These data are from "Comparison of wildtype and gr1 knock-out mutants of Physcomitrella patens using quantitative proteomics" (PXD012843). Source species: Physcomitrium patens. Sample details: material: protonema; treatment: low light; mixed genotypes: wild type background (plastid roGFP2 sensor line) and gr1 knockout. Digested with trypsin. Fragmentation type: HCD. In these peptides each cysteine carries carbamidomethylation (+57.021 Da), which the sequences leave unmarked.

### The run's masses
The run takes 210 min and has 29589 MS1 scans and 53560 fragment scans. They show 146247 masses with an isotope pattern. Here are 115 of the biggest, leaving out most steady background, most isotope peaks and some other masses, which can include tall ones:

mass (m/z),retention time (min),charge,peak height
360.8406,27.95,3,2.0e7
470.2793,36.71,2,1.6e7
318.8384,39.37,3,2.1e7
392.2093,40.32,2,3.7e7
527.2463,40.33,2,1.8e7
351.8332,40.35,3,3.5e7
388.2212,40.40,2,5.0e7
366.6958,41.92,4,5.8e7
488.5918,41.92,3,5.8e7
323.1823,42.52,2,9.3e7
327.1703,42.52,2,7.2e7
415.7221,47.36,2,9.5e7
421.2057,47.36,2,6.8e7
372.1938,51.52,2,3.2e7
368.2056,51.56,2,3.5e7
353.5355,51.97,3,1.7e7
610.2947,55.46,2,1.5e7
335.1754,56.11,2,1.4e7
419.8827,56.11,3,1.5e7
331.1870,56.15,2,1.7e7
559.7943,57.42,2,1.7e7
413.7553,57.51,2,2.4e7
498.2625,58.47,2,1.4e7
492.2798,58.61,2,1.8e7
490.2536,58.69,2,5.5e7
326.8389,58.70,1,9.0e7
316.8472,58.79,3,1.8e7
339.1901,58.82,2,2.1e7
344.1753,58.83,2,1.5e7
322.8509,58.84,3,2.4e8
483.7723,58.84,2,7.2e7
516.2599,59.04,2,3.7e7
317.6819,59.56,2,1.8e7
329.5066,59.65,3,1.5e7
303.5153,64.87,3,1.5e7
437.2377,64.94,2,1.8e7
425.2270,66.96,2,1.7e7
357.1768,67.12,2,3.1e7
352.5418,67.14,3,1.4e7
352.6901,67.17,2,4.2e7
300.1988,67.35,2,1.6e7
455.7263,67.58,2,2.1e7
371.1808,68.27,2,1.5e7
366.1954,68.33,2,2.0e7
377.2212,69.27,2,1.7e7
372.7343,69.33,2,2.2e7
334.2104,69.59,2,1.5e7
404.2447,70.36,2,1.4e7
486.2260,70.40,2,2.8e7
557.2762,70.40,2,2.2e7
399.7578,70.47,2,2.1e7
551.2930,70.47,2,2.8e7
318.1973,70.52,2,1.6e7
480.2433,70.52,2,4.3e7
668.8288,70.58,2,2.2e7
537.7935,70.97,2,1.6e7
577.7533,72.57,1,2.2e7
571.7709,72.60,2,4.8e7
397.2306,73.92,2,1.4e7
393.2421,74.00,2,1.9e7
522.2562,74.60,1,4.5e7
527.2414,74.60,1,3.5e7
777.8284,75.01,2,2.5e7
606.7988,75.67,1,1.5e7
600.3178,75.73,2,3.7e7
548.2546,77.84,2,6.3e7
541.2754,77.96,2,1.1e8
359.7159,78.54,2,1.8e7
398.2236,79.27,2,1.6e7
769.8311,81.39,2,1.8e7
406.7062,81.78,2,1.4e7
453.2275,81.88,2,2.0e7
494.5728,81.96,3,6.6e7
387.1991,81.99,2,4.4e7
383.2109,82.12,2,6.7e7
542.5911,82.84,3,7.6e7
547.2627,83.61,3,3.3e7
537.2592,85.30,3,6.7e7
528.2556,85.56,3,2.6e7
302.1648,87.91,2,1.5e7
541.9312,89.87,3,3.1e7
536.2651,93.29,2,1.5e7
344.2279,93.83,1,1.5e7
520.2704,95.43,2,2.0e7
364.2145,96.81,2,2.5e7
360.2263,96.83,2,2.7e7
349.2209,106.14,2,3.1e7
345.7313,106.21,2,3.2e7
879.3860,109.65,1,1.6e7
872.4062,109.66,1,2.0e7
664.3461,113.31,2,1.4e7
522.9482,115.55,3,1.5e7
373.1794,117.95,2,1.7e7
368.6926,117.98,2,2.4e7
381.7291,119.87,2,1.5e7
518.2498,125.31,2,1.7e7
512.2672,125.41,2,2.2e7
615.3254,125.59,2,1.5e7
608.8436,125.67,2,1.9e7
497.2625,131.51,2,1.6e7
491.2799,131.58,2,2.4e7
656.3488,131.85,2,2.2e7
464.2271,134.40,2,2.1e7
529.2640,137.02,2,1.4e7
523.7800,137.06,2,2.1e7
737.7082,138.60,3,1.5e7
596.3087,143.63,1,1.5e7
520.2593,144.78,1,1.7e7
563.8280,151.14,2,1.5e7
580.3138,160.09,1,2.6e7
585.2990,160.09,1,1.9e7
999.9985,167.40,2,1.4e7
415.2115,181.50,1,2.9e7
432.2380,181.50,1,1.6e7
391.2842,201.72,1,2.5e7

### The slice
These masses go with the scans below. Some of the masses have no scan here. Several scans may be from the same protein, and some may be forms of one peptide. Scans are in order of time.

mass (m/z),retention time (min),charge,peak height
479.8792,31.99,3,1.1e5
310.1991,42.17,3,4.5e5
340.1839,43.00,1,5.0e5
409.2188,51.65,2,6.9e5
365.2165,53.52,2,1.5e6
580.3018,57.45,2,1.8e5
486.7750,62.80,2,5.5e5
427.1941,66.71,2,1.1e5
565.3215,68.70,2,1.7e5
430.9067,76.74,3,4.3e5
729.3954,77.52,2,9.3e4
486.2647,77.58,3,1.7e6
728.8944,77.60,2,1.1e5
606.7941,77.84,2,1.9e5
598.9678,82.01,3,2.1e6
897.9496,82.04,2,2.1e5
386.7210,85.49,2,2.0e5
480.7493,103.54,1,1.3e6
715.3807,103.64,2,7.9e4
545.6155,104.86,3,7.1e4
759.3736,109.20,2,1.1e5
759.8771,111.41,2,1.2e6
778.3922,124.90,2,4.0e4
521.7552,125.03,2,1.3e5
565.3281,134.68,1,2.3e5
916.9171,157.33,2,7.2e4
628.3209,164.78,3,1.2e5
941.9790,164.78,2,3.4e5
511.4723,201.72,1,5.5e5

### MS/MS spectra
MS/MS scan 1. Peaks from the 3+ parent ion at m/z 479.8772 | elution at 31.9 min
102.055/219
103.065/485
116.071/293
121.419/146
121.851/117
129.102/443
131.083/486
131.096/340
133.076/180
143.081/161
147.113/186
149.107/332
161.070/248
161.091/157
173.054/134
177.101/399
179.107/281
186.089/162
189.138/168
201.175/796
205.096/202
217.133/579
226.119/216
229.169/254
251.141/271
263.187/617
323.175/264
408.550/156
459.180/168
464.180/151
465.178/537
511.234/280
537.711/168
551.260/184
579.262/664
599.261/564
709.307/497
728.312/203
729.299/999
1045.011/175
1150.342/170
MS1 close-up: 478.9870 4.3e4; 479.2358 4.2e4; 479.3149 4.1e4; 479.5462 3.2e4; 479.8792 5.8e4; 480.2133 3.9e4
Explained peaks: none made
Proposed sequence: not identified

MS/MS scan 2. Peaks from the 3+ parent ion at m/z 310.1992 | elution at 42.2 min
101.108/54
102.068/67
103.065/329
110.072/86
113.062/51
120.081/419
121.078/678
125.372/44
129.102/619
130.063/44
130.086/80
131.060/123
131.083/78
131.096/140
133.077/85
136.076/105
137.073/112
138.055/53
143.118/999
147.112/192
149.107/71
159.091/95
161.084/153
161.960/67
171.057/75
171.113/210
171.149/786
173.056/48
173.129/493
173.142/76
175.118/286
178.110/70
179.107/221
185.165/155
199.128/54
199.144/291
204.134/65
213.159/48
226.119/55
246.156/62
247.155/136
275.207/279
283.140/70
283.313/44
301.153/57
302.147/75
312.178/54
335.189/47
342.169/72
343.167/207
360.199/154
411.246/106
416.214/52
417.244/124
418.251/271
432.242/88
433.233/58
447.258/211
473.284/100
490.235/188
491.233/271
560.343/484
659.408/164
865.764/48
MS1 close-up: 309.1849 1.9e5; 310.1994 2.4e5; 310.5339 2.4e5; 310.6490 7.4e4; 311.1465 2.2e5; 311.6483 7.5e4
Explained peaks: 147.112 -> y1+ +K, 275.207 -> y2+ +K, 447.258 -> y4+ +GD, 560.343 -> y5+ +I, 659.408 -> y6+ +V, 171.113 -> b2+ +AV, 129.102 -> y1-H2O+, 130.086 -> y1-NH3+, 143.118 -> a2+, 301.153 -> int GDK, 101.108 -> imm K
Proposed sequence: AVVVIGDKK (almost certain)
From: Small ribosomal subunit protein uS5c (LOC112290440, A0A2K1L6W8)

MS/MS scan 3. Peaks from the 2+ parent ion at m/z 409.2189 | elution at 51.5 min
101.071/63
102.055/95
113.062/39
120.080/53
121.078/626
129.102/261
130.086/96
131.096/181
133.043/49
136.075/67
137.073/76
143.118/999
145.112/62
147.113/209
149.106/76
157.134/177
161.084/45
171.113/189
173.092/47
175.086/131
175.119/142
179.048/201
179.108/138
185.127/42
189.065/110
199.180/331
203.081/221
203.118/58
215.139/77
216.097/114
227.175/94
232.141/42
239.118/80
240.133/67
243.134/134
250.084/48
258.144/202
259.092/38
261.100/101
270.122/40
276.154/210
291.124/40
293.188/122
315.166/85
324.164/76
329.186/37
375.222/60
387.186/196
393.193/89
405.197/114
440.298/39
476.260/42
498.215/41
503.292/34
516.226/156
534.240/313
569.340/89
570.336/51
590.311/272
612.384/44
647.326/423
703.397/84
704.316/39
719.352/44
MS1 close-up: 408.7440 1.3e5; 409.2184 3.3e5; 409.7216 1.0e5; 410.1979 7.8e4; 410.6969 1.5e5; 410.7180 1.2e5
Explained peaks: 147.113 -> y1+ +K, 276.154 -> y2+ +E, 405.197 -> y3+ +E, 534.240 -> y4+ +E, 647.326 -> y5+ +I, 324.164 -> y5++, 171.113 -> b2+ +GL, 129.102 -> y1-H2O+, 130.086 -> y1-NH3+, 258.144 -> y2-H2O+, 387.186 -> y3-H2O+, 516.226 -> y4-H2O+, 315.166 -> y5-H2O++, 143.118 -> a2+, 102.055 -> imm E
Proposed sequence: GLIEEEK (about even) / GLLEEEK (about even)
The sequence fits with Ile and with Leu.
From: monodehydroascorbate reductase (NADH) (Mdhar3, Q2I826)

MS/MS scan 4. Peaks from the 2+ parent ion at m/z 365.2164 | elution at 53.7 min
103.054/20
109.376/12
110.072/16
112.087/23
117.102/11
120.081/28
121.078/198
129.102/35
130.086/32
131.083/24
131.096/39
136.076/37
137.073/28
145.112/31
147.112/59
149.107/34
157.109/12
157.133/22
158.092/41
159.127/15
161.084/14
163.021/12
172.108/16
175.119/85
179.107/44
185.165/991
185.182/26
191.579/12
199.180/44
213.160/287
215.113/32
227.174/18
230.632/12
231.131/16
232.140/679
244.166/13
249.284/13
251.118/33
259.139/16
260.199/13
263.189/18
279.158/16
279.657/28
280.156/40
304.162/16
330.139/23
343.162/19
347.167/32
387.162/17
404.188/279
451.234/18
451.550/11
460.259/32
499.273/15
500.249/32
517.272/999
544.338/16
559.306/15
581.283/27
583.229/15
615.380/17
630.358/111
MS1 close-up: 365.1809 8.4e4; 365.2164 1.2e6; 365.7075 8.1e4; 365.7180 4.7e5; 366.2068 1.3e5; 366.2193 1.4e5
Explained peaks: 175.119 -> y1+ +R, 232.140 -> y2+ +G, 347.167 -> y3+ +D, 404.188 -> y4+ +G, 517.272 -> y5+ +L, 259.139 -> y5++, 630.358 -> y6+ +I, 213.160 -> b2+ +VI, 157.109 -> y1-H2O+, 158.092 -> y1-NH3+, 215.113 -> y2-NH3+, 330.139 -> y3-NH3+, 387.162 -> y4-NH3+, 500.249 -> y5-NH3+, 185.165 -> a2+, 199.180 -> int IL-CO, 227.174 -> int IL, 343.162 -> int LGDG, 112.087 -> imm R-NH3
Proposed sequence: VILGDGR (almost certain)
From: monodehydroascorbate reductase (NADH) (Mdhar3, Q2I826)

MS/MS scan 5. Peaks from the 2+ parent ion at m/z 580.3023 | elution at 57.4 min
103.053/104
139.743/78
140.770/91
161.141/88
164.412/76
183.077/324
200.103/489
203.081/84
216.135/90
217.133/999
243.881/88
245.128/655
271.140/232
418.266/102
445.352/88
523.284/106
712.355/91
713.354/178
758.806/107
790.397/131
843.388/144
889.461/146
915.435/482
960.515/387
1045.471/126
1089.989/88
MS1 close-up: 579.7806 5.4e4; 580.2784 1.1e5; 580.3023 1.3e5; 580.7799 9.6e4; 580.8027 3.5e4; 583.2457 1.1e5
Explained peaks: 418.266 -> y4+, 790.397 -> y7+ +ENE, 889.461 -> y8+ +V, 200.103 -> b2+ +AQ, 271.140 -> b3+ +A, 216.135 -> y2-H2O+, 183.077 -> b2-NH3+
Proposed sequence: AQAVENELASK (highly likely)
From: Uncharacterized protein (PHYPA_017777, A0A2K1JN23)

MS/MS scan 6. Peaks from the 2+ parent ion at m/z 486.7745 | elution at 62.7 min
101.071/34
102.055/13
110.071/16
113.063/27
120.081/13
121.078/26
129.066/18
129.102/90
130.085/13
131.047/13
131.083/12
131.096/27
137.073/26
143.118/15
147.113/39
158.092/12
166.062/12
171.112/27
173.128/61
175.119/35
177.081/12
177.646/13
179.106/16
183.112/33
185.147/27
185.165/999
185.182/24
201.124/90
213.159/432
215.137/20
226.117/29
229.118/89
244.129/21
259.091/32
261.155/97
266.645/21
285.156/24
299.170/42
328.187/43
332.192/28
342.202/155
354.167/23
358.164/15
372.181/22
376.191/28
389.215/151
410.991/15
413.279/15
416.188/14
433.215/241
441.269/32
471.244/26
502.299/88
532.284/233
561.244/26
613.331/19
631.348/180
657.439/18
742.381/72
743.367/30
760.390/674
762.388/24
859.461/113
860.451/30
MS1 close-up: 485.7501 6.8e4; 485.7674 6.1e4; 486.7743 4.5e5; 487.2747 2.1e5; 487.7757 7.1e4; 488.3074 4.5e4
Explained peaks: 147.113 -> y1+ +K, 261.155 -> y2+ +N, 332.192 -> y3+ +A, 389.215 -> y4+ +G, 502.299 -> y5+ +I, 631.348 -> y6+ +E, 760.390 -> y7+ +E, 859.461 -> y8+ +V, 213.159 -> b2+ +LV, 342.202 -> b3+ +E, 471.244 -> b4+ +E, 129.102 -> y1-H2O+, 130.085 -> y1-NH3+, 244.129 -> y2-NH3+, 613.331 -> y6-H2O+, 742.381 -> y7-H2O+, 743.367 -> y7-NH3+, 185.165 -> a2+, 101.071 -> int GA-CO, 129.066 -> int GA, 143.118 -> int IG-CO, 171.112 -> int IG, 201.124 -> int VE-CO, 229.118 -> int VE, 259.091 -> int EE, 358.164 -> int VEE, 102.055 -> imm E
Proposed sequence: LVEEIGANK (almost certain)
From: monodehydroascorbate reductase (NADH) (Mdhar3, Q2I826)
Another precursor seems to contribute: IVEVVGGSGR/2 at m/z 486.78, with 175.119 -> y1+, 376.191 -> y4+, 433.215 -> y5+, 441.269 -> b4+, 532.284 -> y6+

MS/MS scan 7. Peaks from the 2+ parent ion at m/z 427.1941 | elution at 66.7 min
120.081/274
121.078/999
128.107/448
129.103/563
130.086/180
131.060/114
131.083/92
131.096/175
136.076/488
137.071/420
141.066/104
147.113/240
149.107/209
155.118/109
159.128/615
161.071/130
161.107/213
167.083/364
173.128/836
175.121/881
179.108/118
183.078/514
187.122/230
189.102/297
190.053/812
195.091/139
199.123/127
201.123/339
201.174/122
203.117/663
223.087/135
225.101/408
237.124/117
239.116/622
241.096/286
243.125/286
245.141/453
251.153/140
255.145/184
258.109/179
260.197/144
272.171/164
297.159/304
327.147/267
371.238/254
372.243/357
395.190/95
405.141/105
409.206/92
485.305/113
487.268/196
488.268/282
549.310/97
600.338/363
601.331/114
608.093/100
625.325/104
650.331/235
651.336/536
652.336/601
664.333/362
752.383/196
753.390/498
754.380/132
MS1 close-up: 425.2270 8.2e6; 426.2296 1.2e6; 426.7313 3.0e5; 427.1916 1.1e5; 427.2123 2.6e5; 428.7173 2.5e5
Explained peaks: 147.113 -> y1+ +K, 260.197 -> y2+ +L, 549.310 -> y5+ +AAM(+15.99), 664.333 -> y6+ +D, 190.053 -> b1+ +(+42.01)-M(+15.99), 129.103 -> y1-H2O+, 130.086 -> y1-NH3+, 485.305 -> y5-CH4SO+, 600.338 -> y6-CH4SO+
Proposed sequence: (+42.01)-M(+15.99)DAAM(+15.99)LK (highly likely)
From: monodehydroascorbate reductase (NADH) (Mdhar3, Q2I826)

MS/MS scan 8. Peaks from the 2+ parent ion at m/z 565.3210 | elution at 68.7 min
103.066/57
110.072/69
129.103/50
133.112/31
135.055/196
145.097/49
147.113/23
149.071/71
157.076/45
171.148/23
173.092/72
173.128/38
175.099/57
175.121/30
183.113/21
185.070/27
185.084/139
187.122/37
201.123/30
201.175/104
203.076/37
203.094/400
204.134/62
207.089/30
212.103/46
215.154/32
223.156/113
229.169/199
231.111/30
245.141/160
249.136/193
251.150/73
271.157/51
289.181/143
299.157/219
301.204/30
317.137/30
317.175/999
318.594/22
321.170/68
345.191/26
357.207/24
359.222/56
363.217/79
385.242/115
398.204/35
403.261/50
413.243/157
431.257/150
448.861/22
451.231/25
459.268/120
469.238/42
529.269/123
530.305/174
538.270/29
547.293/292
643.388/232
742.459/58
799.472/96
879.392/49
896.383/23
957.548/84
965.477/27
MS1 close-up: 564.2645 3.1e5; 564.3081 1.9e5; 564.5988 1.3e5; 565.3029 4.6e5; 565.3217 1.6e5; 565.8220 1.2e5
Explained peaks: 175.121 -> y1+ +R, 459.268 -> y5+, 530.305 -> y6+ +A, 643.388 -> y7+ +I, 742.459 -> y8+ +V, 799.472 -> y9+ +G, 957.548 -> y11+ +GT, 173.092 -> b2+ +AT, 363.217 -> y8-NH3++, 212.103 -> b3-H2O+, 469.238 -> b6-H2O+, 145.097 -> a2+
Proposed sequence: ATGTGVIAGGAVR (almost certain)
From: Small ribosomal subunit protein uS5c (LOC112290440, A0A2K1L6W8)

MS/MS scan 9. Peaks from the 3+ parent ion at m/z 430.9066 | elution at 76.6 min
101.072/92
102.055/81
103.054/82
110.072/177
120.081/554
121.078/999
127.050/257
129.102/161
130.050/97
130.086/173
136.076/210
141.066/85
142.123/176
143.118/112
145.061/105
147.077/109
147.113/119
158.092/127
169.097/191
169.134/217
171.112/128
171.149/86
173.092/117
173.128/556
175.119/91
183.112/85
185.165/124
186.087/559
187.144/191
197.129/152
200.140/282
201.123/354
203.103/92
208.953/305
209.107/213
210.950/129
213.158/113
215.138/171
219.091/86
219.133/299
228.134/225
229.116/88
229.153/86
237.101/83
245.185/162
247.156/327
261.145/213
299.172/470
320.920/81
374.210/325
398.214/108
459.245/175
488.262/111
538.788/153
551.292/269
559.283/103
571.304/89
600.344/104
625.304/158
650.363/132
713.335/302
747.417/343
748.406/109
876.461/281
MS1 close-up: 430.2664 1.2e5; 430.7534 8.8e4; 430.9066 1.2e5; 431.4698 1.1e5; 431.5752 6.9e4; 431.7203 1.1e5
Explained peaks: 147.113 -> y1+ +K, 600.344 -> y5+, 747.417 -> y6+ +F, 374.210 -> y6++, 876.461 -> y7+ +E, 488.262 -> y8++ +V, 538.788 -> y9++ +T, 215.138 -> b2+ +LT, 129.102 -> y1-H2O+, 130.086 -> y1-NH3+, 200.140 -> y2-H2O+, 201.123 -> y2-NH3+, 197.129 -> b2-H2O+, 187.144 -> a2+, 102.055 -> imm E, 120.081 -> imm F
Proposed sequence: LTTVEFERPAK (almost certain)
From: Uncharacterized protein (PHYPA_017777, A0A2K1JN23)

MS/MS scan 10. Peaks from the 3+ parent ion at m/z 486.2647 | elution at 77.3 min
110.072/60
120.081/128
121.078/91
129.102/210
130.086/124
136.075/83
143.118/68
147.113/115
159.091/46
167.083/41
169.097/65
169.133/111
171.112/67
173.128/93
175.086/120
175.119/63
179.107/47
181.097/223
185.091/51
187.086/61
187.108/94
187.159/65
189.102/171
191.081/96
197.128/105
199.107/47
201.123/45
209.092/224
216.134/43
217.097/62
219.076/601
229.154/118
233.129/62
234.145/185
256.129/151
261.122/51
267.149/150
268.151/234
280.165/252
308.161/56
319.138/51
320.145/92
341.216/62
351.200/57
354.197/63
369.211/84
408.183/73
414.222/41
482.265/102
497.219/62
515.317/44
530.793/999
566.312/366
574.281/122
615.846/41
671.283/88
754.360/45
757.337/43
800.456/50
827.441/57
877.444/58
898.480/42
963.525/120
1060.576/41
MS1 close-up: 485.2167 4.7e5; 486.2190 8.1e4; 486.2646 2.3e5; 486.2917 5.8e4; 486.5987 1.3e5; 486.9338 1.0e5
Explained peaks: 147.113 -> y1+ +K, 234.145 -> y2+ +S, 515.317 -> y5+ +PAL, 800.456 -> y7+ +ER, 963.525 -> y8+ +Y, 482.265 -> y8++, 1060.576 -> y9+ +P, 530.793 -> y9++, 566.312 -> y10++ +A, 615.846 -> y11++ +V, 129.102 -> y1-H2O+, 130.086 -> y1-NH3+, 216.134 -> y2-H2O+, 201.123 -> y4-NH3++, 209.092 -> b2-H2O+, 308.161 -> b3-H2O+, 199.107 -> a2+, 369.211 -> int PALS, 136.075 -> imm Y
Proposed sequence: EPVAPYERPALSK (almost certain)
From: monodehydroascorbate reductase (NADH) (Mdhar3, Q2I826)

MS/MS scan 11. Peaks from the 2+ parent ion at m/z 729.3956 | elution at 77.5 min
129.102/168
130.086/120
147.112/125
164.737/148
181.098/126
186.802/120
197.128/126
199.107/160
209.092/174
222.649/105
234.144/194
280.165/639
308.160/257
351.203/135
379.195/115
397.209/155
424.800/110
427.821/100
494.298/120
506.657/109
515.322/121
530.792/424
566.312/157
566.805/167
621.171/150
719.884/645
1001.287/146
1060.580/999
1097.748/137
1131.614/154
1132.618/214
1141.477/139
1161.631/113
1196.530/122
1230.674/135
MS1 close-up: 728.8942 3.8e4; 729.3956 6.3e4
Explained peaks: 147.112 -> y1+ +K, 234.144 -> y2+ +S, 515.322 -> y5+ +PAL, 1060.580 -> y9+, 530.792 -> y9++, 1131.614 -> y10+ +A, 566.312 -> y10++, 1230.674 -> y11+ +V, 397.209 -> b4+, 129.102 -> y1-H2O+, 130.086 -> y1-NH3+, 209.092 -> b2-H2O+, 308.160 -> b3-H2O+, 379.195 -> b4-H2O+, 199.107 -> a2+, 719.884 -> prec-H2O++, 197.128 -> int PV, 1132.618 -> y10+ 13C
Proposed sequence: EPVAPYERPALSK isolated at M+1 (almost certain)
From: monodehydroascorbate reductase (NADH) (Mdhar3, Q2I826)

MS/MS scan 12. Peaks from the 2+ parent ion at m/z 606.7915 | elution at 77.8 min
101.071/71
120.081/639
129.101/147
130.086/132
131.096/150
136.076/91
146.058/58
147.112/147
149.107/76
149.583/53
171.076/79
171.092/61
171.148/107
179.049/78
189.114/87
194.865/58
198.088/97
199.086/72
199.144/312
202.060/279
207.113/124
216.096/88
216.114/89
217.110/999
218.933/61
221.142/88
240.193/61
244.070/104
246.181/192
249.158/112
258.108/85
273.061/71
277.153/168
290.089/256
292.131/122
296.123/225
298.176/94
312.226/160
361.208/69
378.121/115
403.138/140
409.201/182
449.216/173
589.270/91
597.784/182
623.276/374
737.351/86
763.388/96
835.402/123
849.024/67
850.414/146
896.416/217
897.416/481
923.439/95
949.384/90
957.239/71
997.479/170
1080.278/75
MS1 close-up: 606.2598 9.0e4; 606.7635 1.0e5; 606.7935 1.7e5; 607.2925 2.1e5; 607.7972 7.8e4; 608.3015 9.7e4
Explained peaks: 147.112 -> y1+ +K, 246.181 -> y2+ +V, 361.208 -> y3+ +D, 763.388 -> y7+, 850.414 -> y8+ +S, 997.479 -> y9+ +F, 216.096 -> b2+ +QS, 737.351 -> b7+, 129.101 -> y1-H2O+, 130.086 -> y1-NH3+, 198.088 -> b2-H2O+, 949.384 -> b9-H2O+, 101.071 -> a1+, 597.784 -> prec-H2O++, 120.081 -> imm F
Proposed sequence: QSFSSTVDDVK (almost certain)
From: Uncharacterized protein (LOC112295030, A0A2K1J055)

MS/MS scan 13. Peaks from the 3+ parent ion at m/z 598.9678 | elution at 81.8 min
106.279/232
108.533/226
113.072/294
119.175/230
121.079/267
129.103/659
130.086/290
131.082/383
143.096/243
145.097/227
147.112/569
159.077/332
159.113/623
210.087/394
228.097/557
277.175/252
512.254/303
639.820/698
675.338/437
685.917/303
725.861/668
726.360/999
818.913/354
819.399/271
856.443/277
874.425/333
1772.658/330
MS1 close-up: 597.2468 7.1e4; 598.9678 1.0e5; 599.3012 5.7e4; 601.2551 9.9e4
Explained peaks: 147.112 -> y1+ +K, 874.425 -> y8+, 639.820 -> y11++ +FEK, 675.338 -> y12++ +A, 725.861 -> y13++ +T, 818.913 -> y15++ +SV, 159.077 -> b2+ +GT, 129.103 -> y1-H2O+, 130.086 -> y1-NH3+, 228.097 -> b3-H2O+, 131.082 -> a2+, 726.360 -> y13++ 13C
Proposed sequence: GTSVTAFEKDDQGNVVK (highly likely)
From: monodehydroascorbate reductase (NADH) (Mdhar3, Q2I826)

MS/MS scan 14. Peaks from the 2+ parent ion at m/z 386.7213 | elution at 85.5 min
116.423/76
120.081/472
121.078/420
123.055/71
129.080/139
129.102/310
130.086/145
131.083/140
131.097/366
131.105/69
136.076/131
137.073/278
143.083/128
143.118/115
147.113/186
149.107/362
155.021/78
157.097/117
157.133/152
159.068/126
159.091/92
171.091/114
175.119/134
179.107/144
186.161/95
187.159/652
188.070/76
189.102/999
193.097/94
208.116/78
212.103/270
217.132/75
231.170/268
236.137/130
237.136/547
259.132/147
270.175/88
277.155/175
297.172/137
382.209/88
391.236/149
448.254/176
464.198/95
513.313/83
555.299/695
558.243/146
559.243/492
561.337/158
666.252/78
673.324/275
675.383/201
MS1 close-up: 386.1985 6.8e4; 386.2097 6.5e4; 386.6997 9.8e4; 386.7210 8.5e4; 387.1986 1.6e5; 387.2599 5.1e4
Explained peaks: 147.113 -> y1+ +K, 391.236 -> y3+ +PF, 448.254 -> y4+ +G, 561.337 -> y5+ +L, 675.383 -> y6+ +N, 212.103 -> b2+ +PN, 382.209 -> b4+ +LG, 129.102 -> y1-H2O+, 130.086 -> y1-NH3+, 277.155 -> y2-NH3+, 120.081 -> imm F
Proposed sequence: PNLGPFK (almost certain)
From: monodehydroascorbate reductase (NADH) (Mdhar3, Q2I826)

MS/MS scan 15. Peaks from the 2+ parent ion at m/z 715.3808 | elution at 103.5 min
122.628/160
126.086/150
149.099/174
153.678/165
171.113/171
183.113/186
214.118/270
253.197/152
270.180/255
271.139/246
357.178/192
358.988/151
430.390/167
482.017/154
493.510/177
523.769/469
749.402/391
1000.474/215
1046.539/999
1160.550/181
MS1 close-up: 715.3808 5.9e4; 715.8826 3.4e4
Explained peaks: 749.402 -> y7+, 1046.539 -> y10+ +PEA, 523.769 -> y10++, 171.113 -> b2+ +LG, 270.180 -> b3+ +V, 214.118 -> int VN, 271.139 -> int GVN
Proposed sequence: LGVNPEASSSEIVK (highly likely)
From: J domain-containing protein (LOC112280858, A9RK51)

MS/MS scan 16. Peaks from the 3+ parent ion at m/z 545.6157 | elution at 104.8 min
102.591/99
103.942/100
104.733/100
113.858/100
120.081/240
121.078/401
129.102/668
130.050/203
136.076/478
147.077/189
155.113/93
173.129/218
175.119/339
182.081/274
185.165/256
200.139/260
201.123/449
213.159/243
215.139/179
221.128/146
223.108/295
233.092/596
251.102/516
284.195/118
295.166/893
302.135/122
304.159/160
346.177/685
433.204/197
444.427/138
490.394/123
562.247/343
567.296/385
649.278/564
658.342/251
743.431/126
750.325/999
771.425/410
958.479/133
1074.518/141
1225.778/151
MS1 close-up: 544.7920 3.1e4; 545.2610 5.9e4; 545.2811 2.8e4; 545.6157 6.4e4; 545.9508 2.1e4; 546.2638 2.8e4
Explained peaks: 175.119 -> y1+ +R, 304.159 -> y2+ +E, 433.204 -> y3+ +E, 562.247 -> y4+ +E, 649.278 -> y5+ +S, 750.325 -> y6+ +T, 658.342 -> b6+, 771.425 -> b7+ +L, 958.479 -> y8-H2O+, 743.431 -> a7+, 302.135 -> int DSV
Proposed sequence: LKDSVDLLTSEEER isolated at M+1 (almost certain)
From: J domain-containing protein (LOC112280858, A9RK51)

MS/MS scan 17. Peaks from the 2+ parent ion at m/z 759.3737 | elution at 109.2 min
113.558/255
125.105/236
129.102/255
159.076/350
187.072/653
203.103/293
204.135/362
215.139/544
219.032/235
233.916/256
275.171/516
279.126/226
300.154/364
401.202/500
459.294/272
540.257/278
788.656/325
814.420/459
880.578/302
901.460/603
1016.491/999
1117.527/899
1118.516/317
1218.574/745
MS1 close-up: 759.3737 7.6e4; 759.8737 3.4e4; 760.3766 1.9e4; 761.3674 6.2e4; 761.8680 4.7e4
Explained peaks: 204.135 -> y2+ +GK, 275.171 -> y3+ +A, 459.294 -> y5+ +AL, 814.420 -> y8+ +PEE, 901.460 -> y9+ +S, 1016.491 -> y10+ +D, 1117.527 -> y11+ +T, 1218.574 -> y12+ +T, 187.072 -> b2+ +GE, 300.154 -> b3+ +I, 401.202 -> b4+ +T, 129.102 -> y1-H2O+, 159.076 -> a2+, 203.103 -> int TT, 215.139 -> int IT
Proposed sequence: GEITTDSPEEALAGK (almost certain)
From: Uncharacterized protein (PHYPA_017777, A0A2K1JN23)

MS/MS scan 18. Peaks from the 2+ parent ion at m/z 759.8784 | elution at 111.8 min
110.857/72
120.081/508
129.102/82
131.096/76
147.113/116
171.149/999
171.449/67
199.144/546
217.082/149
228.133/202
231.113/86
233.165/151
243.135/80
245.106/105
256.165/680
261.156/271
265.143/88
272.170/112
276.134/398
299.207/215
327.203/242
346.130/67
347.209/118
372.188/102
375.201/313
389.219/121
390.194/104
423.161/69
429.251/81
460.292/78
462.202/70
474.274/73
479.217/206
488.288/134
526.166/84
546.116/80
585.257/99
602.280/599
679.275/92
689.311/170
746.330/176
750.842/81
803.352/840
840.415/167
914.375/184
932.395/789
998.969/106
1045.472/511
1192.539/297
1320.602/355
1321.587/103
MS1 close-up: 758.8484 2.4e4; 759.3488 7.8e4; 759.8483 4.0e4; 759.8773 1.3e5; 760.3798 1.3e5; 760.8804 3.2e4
Explained peaks: 147.113 -> y1+ +K, 261.156 -> y2+ +N, 390.194 -> y3+ +E, 602.280 -> y5+ +PD, 689.311 -> y6+ +S, 746.330 -> y7+ +G, 803.352 -> y8+ +G, 932.395 -> y9+ +E, 1045.472 -> y10+ +L, 1192.539 -> y11+ +F, 1320.602 -> y13+ +GA, 199.144 -> b2+ +VV, 256.165 -> b3+ +G, 327.203 -> b4+ +A, 474.274 -> b5+ +F, 129.102 -> y1-H2O+, 372.188 -> y3-H2O+, 585.257 -> y5-NH3+, 914.375 -> y9-H2O+, 171.149 -> a2+, 299.207 -> a4+, 228.133 -> int VGA, 243.135 -> int LE, 276.134 -> int GAF, 375.201 -> int VGAF, 389.219 -> int GAFL, 120.081 -> imm F
Proposed sequence: VVGAFLEGGSPDENK (almost certain)
From: monodehydroascorbate reductase (NADH) (Mdhar3, Q2I826)

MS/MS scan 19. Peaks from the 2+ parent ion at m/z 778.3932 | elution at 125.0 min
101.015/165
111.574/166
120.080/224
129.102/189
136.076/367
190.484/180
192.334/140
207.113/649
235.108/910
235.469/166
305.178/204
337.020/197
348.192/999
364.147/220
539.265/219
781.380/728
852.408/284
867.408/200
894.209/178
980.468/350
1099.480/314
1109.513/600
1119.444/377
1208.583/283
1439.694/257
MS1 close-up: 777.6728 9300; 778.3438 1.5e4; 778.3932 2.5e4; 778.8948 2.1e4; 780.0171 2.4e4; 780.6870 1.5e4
Explained peaks: 305.178 -> y3+ +TGK, 781.380 -> y8+, 852.408 -> y9+ +A, 980.468 -> y10+ +Q, 1109.513 -> y11+ +E, 1208.583 -> y12+ +V, 235.108 -> b2+ +SF, 348.192 -> b3+ +L, 129.102 -> y1-H2O+, 207.113 -> a2+, 120.080 -> imm F
Proposed sequence: SFLVEQAGGQSFTGK (almost certain)
From: Fructose-1,6-bisphosphatase, cytosolic (LOC112290176, A9TZF5)

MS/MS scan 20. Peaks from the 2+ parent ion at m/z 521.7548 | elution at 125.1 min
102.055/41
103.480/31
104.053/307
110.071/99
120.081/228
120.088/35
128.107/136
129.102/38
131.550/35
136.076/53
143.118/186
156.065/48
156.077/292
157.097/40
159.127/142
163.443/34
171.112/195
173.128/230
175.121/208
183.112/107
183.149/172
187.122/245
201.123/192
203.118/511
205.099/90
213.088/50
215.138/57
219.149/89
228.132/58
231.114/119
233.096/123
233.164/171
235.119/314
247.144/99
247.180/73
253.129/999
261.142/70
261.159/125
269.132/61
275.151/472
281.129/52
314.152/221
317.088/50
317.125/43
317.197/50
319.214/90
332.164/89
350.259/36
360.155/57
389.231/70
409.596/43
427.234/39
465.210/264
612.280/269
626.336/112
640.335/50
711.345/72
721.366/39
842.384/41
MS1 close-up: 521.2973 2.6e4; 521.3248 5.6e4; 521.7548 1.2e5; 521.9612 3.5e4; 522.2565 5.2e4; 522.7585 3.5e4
Explained peaks: 156.077 -> y1+ +H, 253.129 -> y2+ +P, 465.210 -> y4+ +PD, 612.280 -> y5+ +F, 711.345 -> y6+ +V, 842.384 -> y7+ +M, 201.123 -> b2+ +VT, 332.164 -> b3+ +M, 235.119 -> y2-H2O+, 183.112 -> b2-H2O+, 314.152 -> b3-H2O+, 173.128 -> a2+, 205.099 -> int TM-CO, 213.088 -> int PD, 219.149 -> int VF-CO, 231.114 -> int MV, 233.096 -> int TM, 247.144 -> int VF, 360.155 -> int FPD, 104.053 -> imm M, 110.071 -> imm H, 120.081 -> imm F
Proposed sequence: VTMVFPDPH (almost certain)
From: monodehydroascorbate reductase (NADH) (Mdhar3, Q2I826)

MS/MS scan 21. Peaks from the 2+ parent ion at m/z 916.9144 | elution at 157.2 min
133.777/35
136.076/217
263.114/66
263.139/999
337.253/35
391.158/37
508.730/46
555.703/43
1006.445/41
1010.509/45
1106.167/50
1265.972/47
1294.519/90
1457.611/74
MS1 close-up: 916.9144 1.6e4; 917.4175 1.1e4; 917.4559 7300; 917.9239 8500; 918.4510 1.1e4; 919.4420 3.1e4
Explained peaks: 263.139 -> y2+ +PF, 508.730 -> b10++, 1294.519 -> b12+ +YD, 1457.611 -> b13+ +Y, 136.076 -> imm Y
Proposed sequence: AAEKGETVDDYDYLPF (highly likely)
From: monodehydroascorbate reductase (NADH) (Mdhar3, Q2I826)

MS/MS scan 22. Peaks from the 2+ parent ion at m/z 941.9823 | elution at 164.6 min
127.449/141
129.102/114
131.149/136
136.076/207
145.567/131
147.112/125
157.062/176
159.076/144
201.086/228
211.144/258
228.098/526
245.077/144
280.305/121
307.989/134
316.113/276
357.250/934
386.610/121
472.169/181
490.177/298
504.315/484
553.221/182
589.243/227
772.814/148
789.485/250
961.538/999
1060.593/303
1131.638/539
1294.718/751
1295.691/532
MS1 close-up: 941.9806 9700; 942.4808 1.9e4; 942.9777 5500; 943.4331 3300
Explained peaks: 147.112 -> y1+ +K, 357.250 -> y3+ +PL, 504.315 -> y4+ +F, 789.485 -> y7+ +IAT, 961.538 -> y9+ +GD, 1060.593 -> y10+ +V, 1131.638 -> y11+ +A, 1294.718 -> y12+ +Y, 490.177 -> b5+, 589.243 -> b6+ +V, 129.102 -> y1-H2O+, 157.062 -> b2-H2O+, 228.098 -> b3-H2O+, 472.169 -> b5-H2O+, 159.076 -> int SA, 201.086 -> int AE, 211.144 -> int PL, 245.077 -> int ED, 316.113 -> int AED, 136.076 -> imm Y
Proposed sequence: SSAEDVYAVGDIATFPLK (highly likely)
From: monodehydroascorbate reductase (NADH) (Mdhar3, Q2I826)

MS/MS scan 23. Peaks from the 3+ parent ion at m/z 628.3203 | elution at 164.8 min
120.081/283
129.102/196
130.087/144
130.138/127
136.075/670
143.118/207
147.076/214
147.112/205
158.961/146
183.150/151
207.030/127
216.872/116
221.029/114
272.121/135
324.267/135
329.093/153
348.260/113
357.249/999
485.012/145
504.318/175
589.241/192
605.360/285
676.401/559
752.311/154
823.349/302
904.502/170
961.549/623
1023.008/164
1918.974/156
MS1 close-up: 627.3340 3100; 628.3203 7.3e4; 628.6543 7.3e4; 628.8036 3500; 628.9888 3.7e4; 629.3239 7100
Same neutral mass as scan 22, in a different charge state and at about the same time. Shared peaks include that scan's b6+, y1+, y3+, y4+ and y9+.
Explained peaks: 147.112 -> y1+ +K, 357.249 -> y3+ +PL, 504.318 -> y4+ +F, 605.360 -> y5+ +T, 676.401 -> y6+ +A, 904.502 -> y8+ +DI, 961.549 -> y9+ +G, 589.241 -> b6+, 752.311 -> b7+ +Y, 823.349 -> b8+ +A, 129.102 -> y1-H2O+, 130.087 -> y1-NH3+, 147.076 -> a2+, 272.121 -> int VGD, 120.081 -> imm F, 136.075 -> imm Y
Proposed sequence: SSAEDVYAVGDIATFPLK (almost certain)
From: monodehydroascorbate reductase (NADH) (Mdhar3, Q2I826)

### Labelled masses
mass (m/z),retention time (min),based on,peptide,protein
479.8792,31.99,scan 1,unlabelled,-
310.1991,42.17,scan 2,AVVVIGDKK,Small ribosomal subunit protein uS5c (A0A2K1L6W8)
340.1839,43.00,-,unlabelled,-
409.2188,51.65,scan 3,GLIEEEK (I or L uncertain),Mdhar3
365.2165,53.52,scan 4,VILGDGR,Mdhar3
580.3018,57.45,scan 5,AQAVENELASK,Uncharacterized protein (A0A2K1JN23)
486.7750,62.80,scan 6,LVEEIGANK,Mdhar3
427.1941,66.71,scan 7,(+42.01)-M(+15.99)DAAM(+15.99)LK,Mdhar3
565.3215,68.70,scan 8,ATGTGVIAGGAVR,Small ribosomal subunit protein uS5c (A0A2K1L6W8)
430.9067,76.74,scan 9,LTTVEFERPAK,Uncharacterized protein (A0A2K1JN23)
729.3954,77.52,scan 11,EPVAPYERPALSK isolated at M+1,Mdhar3
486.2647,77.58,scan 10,EPVAPYERPALSK,Mdhar3
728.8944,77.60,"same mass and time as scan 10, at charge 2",EPVAPYERPALSK,Mdhar3
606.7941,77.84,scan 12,QSFSSTVDDVK,Uncharacterized protein (A0A2K1J055)
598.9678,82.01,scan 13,GTSVTAFEKDDQGNVVK,Mdhar3
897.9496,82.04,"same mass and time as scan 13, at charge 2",GTSVTAFEKDDQGNVVK,Mdhar3
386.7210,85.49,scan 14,PNLGPFK,Mdhar3
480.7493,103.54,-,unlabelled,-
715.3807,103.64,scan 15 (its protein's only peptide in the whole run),LGVNPEASSSEIVK,J domain-containing protein (A9RK51) (rests on one peptide)
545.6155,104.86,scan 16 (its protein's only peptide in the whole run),LKDSVDLLTSEEER isolated at M+1,J domain-containing protein (A9RK51) (rests on one peptide)
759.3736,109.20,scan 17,GEITTDSPEEALAGK,Uncharacterized protein (A0A2K1JN23)
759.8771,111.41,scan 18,VVGAFLEGGSPDENK,Mdhar3
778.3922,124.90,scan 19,SFLVEQAGGQSFTGK,"Fructose-1,6-bisphosphatase, cytosolic (A9TZF5)"
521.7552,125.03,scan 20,VTMVFPDPH,Mdhar3
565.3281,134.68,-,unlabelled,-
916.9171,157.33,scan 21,AAEKGETVDDYDYLPF,Mdhar3
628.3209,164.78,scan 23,SSAEDVYAVGDIATFPLK,Mdhar3
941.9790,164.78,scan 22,SSAEDVYAVGDIATFPLK,Mdhar3
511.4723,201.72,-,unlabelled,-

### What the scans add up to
- Scans 2 and 8: 2 peptides of Small ribosomal subunit protein uS5c (LOC112290440, A0A2K1L6W8). These scans cover residues 160-168 and 226-238 of its 292 residues.
- Scans 3, 4, 6, 7, 10, 11, 13, 14, 18, 20, 21, 22 and 23: 11 peptides of monodehydroascorbate reductase (NADH) (Mdhar3, Q2I826). These scans cover residues 1-7, 40-52, 154-162, 189-197, 225-248, 263-276, 287-304, 331-346 and 391-405 of its 434 residues.
- Scans 5, 9 and 17: 3 peptides of Uncharacterized protein (PHYPA_017777, A0A2K1JN23). These scans cover residues 133-143 and 240-265 of its 286 residues.
- Scans 15 and 16: 2 peptides of J domain-containing protein (LOC112280858, A9RK51). These scans cover residues 103-116 and 142-155 of its 229 residues.